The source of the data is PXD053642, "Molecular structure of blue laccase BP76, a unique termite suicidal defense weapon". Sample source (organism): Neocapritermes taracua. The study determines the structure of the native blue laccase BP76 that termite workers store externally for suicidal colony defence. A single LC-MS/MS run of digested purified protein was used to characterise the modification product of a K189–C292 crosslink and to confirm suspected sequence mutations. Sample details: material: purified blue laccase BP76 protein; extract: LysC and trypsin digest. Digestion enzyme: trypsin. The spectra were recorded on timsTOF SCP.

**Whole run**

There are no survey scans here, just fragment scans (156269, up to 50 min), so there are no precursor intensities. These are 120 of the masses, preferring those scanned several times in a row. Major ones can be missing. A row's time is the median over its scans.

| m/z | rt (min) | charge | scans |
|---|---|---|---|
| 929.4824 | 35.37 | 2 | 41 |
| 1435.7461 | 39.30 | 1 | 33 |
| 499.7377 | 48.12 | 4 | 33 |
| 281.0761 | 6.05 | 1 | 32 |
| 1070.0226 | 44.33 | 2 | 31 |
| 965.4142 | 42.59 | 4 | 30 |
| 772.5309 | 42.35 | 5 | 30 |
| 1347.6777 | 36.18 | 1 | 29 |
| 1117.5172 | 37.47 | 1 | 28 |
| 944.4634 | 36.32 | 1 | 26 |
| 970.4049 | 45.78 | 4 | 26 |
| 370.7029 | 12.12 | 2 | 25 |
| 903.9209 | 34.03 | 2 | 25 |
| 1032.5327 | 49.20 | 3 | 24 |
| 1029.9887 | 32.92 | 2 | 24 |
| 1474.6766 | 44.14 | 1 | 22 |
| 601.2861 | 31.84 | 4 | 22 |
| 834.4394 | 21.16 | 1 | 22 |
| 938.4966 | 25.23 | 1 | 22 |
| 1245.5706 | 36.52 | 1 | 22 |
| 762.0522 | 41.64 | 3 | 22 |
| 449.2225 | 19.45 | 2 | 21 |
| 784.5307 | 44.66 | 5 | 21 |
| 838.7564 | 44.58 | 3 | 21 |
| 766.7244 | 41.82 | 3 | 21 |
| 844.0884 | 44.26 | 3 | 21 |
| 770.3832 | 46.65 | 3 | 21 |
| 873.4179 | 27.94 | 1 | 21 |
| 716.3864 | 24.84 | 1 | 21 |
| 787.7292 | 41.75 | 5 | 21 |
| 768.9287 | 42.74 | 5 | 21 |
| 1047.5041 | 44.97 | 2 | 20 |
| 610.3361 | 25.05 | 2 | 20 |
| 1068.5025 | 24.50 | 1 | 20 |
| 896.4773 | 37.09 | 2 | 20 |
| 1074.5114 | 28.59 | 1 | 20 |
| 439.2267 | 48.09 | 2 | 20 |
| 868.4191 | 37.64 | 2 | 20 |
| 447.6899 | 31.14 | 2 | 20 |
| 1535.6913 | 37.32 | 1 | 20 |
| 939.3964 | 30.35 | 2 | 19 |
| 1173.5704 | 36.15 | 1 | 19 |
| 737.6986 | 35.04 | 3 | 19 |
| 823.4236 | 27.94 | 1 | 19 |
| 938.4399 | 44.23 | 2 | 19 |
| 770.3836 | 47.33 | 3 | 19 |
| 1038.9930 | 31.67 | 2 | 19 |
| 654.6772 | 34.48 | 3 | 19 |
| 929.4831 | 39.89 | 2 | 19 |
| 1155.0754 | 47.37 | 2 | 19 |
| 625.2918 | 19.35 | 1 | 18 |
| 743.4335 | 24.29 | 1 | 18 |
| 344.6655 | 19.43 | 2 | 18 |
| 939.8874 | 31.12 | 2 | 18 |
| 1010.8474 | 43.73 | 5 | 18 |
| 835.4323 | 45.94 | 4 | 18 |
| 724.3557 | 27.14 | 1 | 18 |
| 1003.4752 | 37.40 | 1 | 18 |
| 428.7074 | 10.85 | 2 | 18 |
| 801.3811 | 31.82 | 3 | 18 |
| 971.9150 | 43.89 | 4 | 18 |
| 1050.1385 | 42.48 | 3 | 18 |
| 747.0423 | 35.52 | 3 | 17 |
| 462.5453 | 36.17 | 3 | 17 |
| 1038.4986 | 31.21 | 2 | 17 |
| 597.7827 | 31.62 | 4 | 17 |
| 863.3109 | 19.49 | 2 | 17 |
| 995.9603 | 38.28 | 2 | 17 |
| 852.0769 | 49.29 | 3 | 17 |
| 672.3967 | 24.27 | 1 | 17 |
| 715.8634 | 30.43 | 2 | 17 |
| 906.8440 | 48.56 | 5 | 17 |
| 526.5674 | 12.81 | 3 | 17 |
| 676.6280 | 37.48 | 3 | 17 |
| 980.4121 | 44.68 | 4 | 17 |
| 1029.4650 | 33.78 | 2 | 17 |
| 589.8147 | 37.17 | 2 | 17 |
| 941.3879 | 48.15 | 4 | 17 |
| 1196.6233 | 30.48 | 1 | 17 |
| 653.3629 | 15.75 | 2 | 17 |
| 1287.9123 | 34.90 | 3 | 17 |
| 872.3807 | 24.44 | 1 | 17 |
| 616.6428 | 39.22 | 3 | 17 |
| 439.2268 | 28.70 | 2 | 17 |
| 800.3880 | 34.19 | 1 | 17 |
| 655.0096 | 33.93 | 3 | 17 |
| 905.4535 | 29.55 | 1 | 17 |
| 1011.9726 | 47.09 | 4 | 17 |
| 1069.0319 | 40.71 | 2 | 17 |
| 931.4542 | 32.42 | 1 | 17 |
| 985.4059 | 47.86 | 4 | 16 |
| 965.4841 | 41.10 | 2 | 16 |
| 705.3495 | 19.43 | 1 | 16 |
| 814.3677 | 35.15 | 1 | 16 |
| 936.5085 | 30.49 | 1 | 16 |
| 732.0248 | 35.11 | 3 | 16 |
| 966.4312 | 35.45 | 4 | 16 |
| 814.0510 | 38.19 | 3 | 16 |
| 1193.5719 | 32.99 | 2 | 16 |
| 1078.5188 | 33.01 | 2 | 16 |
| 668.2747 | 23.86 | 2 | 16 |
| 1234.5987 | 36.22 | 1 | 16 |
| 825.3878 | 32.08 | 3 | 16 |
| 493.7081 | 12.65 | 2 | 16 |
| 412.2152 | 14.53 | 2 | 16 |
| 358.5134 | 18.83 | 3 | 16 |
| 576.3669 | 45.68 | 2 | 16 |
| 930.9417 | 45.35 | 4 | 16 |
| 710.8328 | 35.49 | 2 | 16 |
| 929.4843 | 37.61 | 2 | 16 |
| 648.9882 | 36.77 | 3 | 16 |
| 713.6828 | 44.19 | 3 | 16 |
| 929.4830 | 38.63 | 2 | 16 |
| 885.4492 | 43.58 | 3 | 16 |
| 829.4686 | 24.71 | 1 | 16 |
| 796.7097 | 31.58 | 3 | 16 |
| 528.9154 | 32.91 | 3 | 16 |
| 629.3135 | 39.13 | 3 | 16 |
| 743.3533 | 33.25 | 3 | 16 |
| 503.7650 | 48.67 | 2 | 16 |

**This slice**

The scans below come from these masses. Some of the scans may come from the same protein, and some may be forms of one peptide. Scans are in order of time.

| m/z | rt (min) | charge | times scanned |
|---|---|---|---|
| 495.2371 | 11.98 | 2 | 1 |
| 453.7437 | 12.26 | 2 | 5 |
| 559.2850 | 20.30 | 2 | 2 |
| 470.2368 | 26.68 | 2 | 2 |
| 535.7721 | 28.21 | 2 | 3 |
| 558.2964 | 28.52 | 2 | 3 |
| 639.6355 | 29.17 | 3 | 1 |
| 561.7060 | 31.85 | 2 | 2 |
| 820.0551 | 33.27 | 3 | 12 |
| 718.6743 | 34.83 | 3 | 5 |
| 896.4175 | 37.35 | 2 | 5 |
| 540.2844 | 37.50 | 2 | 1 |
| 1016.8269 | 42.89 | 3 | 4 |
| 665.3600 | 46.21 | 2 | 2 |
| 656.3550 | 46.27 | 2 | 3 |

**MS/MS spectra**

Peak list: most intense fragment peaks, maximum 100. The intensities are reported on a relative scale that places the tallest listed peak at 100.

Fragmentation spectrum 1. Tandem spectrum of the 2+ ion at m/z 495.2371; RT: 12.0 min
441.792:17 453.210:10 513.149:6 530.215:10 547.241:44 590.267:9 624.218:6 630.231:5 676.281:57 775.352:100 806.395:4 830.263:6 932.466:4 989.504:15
Peak identities: 547.241 [y_5+], 676.281 [y_6+], 775.352 [y_7+], 530.215 [y_5-NH3+]
Candidates:
  TIVEEVQDG, probability 60%
From: Keratin, type I cytoskeletal 17 (KRT17, Q04695, Homo sapiens) (or a close relative), a common contaminant, if the peptide is right

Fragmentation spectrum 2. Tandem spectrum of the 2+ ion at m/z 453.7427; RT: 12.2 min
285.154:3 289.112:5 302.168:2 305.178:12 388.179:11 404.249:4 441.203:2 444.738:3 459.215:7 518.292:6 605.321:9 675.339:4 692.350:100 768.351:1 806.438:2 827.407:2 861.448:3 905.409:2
Peak identities: 305.178 [y_3+], 404.249 [y_4+], 518.292 [y_5+], 605.321 [y_6+], 692.350 [y_7+], 302.168 [b_3+], 444.738 [precursor-H2O++], 285.154 [internal NVA], 289.112 [internal SSN], 388.179 [internal SSNV]
Candidates:
  TISSNVASK, probability 99%
From: Keratin, type II cytoskeletal 2 epidermal (KRT2, P35908, Homo sapiens) (or a close relative), a common contaminant

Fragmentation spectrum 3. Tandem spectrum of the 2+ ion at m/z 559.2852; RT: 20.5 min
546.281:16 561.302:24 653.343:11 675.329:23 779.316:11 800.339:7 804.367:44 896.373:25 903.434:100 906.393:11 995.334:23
Peak identities: 546.281 [y_5+], 675.329 [y_6+], 804.367 [y_7+], 903.434 [y_8+], 653.343 [b_6-H2O+]
Candidates:
  TIVEEVQDGK, probability 90%
From: Keratin, type I cytoskeletal 17 (KRT17, Q04695, Homo sapiens) (or a close relative), a common contaminant

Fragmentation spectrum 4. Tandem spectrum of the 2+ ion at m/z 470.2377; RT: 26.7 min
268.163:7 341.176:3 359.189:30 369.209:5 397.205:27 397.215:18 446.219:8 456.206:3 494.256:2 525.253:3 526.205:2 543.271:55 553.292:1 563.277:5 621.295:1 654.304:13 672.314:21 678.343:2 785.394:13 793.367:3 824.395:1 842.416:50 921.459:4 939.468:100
Peak identities: 359.189 [y_3+], 446.219 [y_4+], 543.271 [y_5+], 672.314 [y_6+], 785.394 [y_7+], 842.416 [y_8+], 268.163 [b_3+], 397.205 [b_4+], 494.256 [b_5+], 678.343 [b_7+], 793.367 [b_8+], 341.176 [y_3-H2O+], 654.304 [y_6-H2O+], 563.277 [b_6-H2O+], 369.209 [a_4+], 939.468 [precursor+]
Candidates:
  PGIEPSPDK, probability 99%
From: Catalase (CAT, P00432, Bos taurus), a common contaminant

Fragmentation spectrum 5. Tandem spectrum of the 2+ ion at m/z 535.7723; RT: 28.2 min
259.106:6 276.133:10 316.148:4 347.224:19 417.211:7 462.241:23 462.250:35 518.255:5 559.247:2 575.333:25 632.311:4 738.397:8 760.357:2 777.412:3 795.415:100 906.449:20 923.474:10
Peak identities: 347.224 [y_3+], 462.250 [y_4+], 575.333 [y_5+], 738.397 [y_6+], 795.415 [y_7+], 923.474 [y_8+], 462.241 [y_8++], 276.133 [b_2+], 777.412 [y_7-H2O+], 906.449 [y_8-NH3+], 259.106 [b_2-NH3+], 316.148 [internal IDS]
Candidates:
  FQGYIDSLK, probability 99%
From: Keratin, type II cytoskeletal 2 epidermal (KRT2, P35908, Homo sapiens) (or a close relative), a common contaminant

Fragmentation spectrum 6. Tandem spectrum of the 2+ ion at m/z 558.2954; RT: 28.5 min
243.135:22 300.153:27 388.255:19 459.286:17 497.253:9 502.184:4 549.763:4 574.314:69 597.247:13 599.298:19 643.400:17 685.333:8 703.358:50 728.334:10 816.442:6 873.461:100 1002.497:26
Peak identities: 388.255 [y_3+], 459.286 [y_4+], 574.314 [y_5+], 703.358 [y_6+], 816.442 [y_7+], 873.461 [y_8+], 1002.497 [y_9+], 243.135 [b_2+], 300.153 [b_3+], 728.334 [b_7+], 685.333 [y_6-H2O+]
Candidates:
  LEGLEDALQK, probability 99%
From: Keratin, type II cytoskeletal 6A (KRT6A, P02538, Homo sapiens) (or a close relative), a common contaminant

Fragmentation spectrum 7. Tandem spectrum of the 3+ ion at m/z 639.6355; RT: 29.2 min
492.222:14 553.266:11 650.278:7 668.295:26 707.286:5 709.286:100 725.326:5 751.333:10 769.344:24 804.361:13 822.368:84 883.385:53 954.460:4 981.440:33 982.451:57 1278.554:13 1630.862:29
Peak identities: 709.286 [y_6+], 822.368 [y_7+], 553.266 [b_5+], 668.295 [b_6+], 769.344 [b_7+], 883.385 [b_8+], 982.451 [b_9+], 804.361 [y_7-H2O+], 650.278 [b_6-H2O+], 751.333 [b_7-H2O+], 954.460 [a_9+]
Candidates:
  HQSVTDTNVILSMDNSR, probability 90%
From: Keratin, type II cytoskeletal 2 epidermal (KRT2, P35908, Homo sapiens) (or a close relative), a common contaminant

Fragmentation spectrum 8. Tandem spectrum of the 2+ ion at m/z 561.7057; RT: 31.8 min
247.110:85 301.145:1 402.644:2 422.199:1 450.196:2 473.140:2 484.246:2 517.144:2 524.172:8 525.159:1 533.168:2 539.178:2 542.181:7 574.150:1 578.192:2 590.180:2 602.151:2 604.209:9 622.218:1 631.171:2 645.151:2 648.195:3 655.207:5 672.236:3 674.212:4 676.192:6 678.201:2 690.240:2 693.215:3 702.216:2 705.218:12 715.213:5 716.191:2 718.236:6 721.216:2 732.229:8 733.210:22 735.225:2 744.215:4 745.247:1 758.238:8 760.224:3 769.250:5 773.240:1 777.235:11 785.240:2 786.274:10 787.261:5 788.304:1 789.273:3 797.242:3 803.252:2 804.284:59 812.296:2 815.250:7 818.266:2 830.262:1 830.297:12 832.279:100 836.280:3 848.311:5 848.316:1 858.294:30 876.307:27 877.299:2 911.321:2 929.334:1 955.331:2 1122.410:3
Peak identities: no ion series assigned
Candidates: unidentified

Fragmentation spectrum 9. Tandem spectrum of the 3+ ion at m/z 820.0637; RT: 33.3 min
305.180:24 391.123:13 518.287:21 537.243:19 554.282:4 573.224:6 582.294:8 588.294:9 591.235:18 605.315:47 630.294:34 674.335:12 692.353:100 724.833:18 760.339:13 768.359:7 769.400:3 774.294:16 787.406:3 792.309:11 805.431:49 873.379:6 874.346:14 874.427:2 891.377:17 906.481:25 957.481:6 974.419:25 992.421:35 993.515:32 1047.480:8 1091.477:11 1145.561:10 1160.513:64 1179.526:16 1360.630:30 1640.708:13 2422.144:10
Against scan 2, this peptide measures about 1551.70 Da heavier. Shared peaks include that scan's y_3+, y_5+, y_6+ and y_7+.
Peak identities: 305.180 [y_3+], 518.287 [y_5+], 605.315 [y_6+], 692.353 [y_7+], 805.431 [y_8+], 906.481 [y_9+], 993.515 [y_10+], 391.123 [b_4+], 591.235 [b_6+], 792.309 [b_8+], 891.377 [b_9+], 992.421 [b_10+], 1091.477 [b_11+], 588.294 [y_6-NH3+], 674.335 [y_7-H2O+], 582.294 [y_12-H2O++], 573.224 [b_6-H2O+], 774.294 [b_8-H2O+], 873.379 [b_9-H2O+], 874.346 [b_9-NH3+], 974.419 [b_10-H2O+], 1160.513 [b_12-H2O+], 1360.630 [b_14-H2O+]
Candidates:
  MSGDLSSNVTVSVTSSTISSNVASK, probability 99%
From: Keratin, type II cytoskeletal 2 epidermal (KRT2, P35908, Homo sapiens) (or a close relative), a common contaminant

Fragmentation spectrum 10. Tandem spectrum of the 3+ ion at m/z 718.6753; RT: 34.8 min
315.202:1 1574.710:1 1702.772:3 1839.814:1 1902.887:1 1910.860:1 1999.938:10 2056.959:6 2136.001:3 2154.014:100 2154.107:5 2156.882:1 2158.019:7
Peak identities: no ion series assigned
Candidates: no confident match

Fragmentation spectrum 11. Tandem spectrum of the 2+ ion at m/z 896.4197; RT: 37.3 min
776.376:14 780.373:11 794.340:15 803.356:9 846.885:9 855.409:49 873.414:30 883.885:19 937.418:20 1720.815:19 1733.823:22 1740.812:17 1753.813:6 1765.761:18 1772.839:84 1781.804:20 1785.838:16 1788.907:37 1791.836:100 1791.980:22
Peak identities: no ion series assigned
Candidates: no reliable match

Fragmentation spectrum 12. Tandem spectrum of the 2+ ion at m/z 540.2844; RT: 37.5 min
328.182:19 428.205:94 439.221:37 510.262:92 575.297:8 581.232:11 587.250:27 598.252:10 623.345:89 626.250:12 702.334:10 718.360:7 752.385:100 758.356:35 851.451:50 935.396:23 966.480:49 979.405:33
Peak identities: 439.221 [y_3+], 510.262 [y_4+], 623.345 [y_5+], 752.385 [y_6+], 851.451 [y_7+], 966.480 [y_8+], 328.182 [b_3+]
Candidates:
  LDVEIATYR, probability 99%
From: Keratin, type II cytoskeletal 2 epidermal (KRT2, P35908, Homo sapiens) (or a close relative), a common contaminant

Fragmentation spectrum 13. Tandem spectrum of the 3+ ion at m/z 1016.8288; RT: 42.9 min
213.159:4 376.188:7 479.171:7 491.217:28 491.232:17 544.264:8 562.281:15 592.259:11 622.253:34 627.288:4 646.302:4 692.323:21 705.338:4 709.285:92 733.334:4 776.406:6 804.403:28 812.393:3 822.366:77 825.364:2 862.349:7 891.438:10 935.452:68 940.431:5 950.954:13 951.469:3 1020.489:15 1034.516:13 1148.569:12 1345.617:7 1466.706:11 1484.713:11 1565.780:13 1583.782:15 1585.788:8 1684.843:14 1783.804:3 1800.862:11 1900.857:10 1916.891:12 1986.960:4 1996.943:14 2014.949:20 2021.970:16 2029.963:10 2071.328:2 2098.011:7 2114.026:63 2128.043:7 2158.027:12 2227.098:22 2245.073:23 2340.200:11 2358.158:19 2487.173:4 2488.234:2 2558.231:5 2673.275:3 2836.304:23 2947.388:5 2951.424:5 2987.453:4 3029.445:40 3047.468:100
Against scan 7, the neutral mass is about 1131.58 Da heavier. Recurring here: scan 7's y_6+ and y_7+. Shifted by that mass: that scan's b_5+ to 1684.843 (b_15+ here), b_8+ to 2014.949 (b_18+ here), b_9+ to 2114.026 (b_19+ here).
Peak identities: 376.188 [y_3+], 491.217 [y_4+], 622.253 [y_5+], 709.285 [y_6+], 822.366 [y_7+], 935.452 [y_8+], 1034.516 [y_9+], 1148.569 [y_10+], 733.334 [y_13++], 1916.891 [y_17+], 2029.963 [y_18+], 2158.027 [y_19+], 2245.073 [y_20+], 2358.158 [y_21+], 2487.173 [y_22+], 2836.304 [y_25+], 213.159 [b_2+], 562.281 [b_5+], 804.403 [b_7+], 891.438 [b_8+], 1484.713 [b_13+], 1583.782 [b_14+], 1684.843 [b_15+], 950.954 [b_17++], 2014.949 [b_18+], 2114.026 [b_19+], 2227.098 [b_20+], 2340.200 [b_21+], 2558.231 [b_23+], 2673.275 [b_24+], 544.264 [b_5-H2O+], 1466.706 [b_13-H2O+], 1565.780 [b_14-H2O+], 1996.943 [b_18-H2O+], 776.406 [a_7+], 1986.960 [a_18+], 479.171 [internal YDAE]
Candidates:
  VLYDAEISQIHQSVTDTNVILSMDNSR, probability 99%
From: Keratin, type II cytoskeletal 2 epidermal (KRT2, P35908, Homo sapiens) (or a close relative), a common contaminant

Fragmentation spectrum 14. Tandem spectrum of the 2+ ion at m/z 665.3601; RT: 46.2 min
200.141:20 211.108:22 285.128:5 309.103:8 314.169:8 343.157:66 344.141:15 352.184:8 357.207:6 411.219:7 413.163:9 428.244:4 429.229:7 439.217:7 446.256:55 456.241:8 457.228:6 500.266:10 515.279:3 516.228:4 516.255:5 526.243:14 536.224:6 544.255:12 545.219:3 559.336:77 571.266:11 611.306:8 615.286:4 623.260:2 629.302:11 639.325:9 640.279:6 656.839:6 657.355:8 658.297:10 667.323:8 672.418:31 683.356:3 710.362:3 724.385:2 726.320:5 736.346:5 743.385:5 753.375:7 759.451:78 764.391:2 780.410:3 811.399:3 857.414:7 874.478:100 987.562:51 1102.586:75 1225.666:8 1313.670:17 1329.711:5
Peak identities: 446.256 [y_4+], 559.336 [y_5+], 672.418 [y_6+], 759.451 [y_7+], 874.478 [y_8+], 987.562 [y_9+], 1102.586 [y_10+], 343.157 [b_3+], 456.241 [b_4+], 571.266 [b_5+], 658.297 [b_6+], 357.207 [y_3-H2O+], 428.244 [y_4-H2O+], 429.229 [y_4-NH3+], 211.108 [b_2-NH3+], 439.217 [b_4-NH3+], 753.375 [b_7-H2O+], 1329.711 [precursor+], 314.169 [internal IAE], 344.141 [internal DLD]
Candidates:
  NLDLDSIIAEVK, probability 99%
From: Keratin, type II cytoskeletal 2 epidermal (KRT2, P35908, Homo sapiens) (or a close relative), a common contaminant

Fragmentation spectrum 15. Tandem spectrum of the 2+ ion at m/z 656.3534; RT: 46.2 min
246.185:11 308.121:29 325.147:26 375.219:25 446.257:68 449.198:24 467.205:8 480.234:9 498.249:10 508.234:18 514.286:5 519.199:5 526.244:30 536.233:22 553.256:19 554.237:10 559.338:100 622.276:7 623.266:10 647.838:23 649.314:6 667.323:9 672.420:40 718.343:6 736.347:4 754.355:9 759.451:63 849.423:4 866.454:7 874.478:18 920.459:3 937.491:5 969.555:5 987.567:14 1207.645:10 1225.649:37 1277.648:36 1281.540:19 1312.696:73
Relative to scan 14, the neutral mass is about 18.01 Da lighter. The peaks in common include that scan's y_4+, y_5+, y_6+, y_7+, y_8+ and y_9+. Moved by the same mass: scan 14's b_3+ to 325.147, b_5+ to 553.256.
Peak identities: 375.219 [y_3+], 446.257 [y_4+], 559.338 [y_5+], 672.420 [y_6+], 759.451 [y_7+], 874.478 [y_8+], 987.567 [y_9+], 325.147 [b_3+], 553.256 [b_5+], 866.454 [b_8+], 937.491 [b_9+], 969.555 [y_9-H2O+], 308.121 [b_3-NH3+], 536.233 [b_5-NH3+], 622.276 [b_6-H2O+], 623.266 [b_6-NH3+], 736.347 [b_7-NH3+], 849.423 [b_8-NH3+], 920.459 [b_9-NH3+], 647.838 [precursor-NH3++]
Candidates:
  NLD(-18.01)LDSIIAEVK, probability 85%
From: Keratin, type II cytoskeletal 2 epidermal (KRT2, P35908, Homo sapiens) (or a close relative), a common contaminant

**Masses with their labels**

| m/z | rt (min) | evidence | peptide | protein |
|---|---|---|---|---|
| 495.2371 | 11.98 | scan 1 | TIVEEVQDG (uncertain) | KRT17 of Homo sapiens (or a close relative), a contaminant, if the peptide is right |
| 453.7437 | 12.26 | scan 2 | TISSNVASK | KRT2 of Homo sapiens (or a close relative), a contaminant |
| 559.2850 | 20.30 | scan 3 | TIVEEVQDGK | KRT17 of Homo sapiens (or a close relative), a contaminant |
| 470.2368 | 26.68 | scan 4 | PGIEPSPDK | CAT of Bos taurus, a contaminant |
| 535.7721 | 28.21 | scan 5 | FQGYIDSLK | KRT2 of Homo sapiens (or a close relative), a contaminant |
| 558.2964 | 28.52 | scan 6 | LEGLEDALQK | KRT6A of Homo sapiens (or a close relative), a contaminant |
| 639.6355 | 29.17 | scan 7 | HQSVTDTNVILSMDNSR | KRT2 of Homo sapiens (or a close relative), a contaminant |
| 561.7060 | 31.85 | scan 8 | no label | - |
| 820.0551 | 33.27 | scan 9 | MSGDLSSNVTVSVTSSTISSNVASK | KRT2 of Homo sapiens (or a close relative), a contaminant |
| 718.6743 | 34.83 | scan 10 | no label | - |
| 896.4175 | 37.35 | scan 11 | no label | - |
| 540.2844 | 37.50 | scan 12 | LDVEIATYR | KRT2 of Homo sapiens (or a close relative), a contaminant |
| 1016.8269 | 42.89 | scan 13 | VLYDAEISQIHQSVTDTNVILSMDNSR | KRT2 of Homo sapiens (or a close relative), a contaminant |
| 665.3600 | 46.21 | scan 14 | NLDLDSIIAEVK | KRT2 of Homo sapiens (or a close relative), a contaminant |
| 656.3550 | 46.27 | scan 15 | NLD(-18.01)LDSIIAEVK | KRT2 of Homo sapiens (or a close relative), a contaminant |

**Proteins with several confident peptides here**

- Scans 2, 5, 7, 9, 12, 13, 14 and 15: 7 peptides of Keratin, type II cytoskeletal 2 epidermal (KRT2, P35908, Homo sapiens), a common contaminant. These scans cover residues 229-237, 315-353, 473-481 and 491-515 of its 639 residues.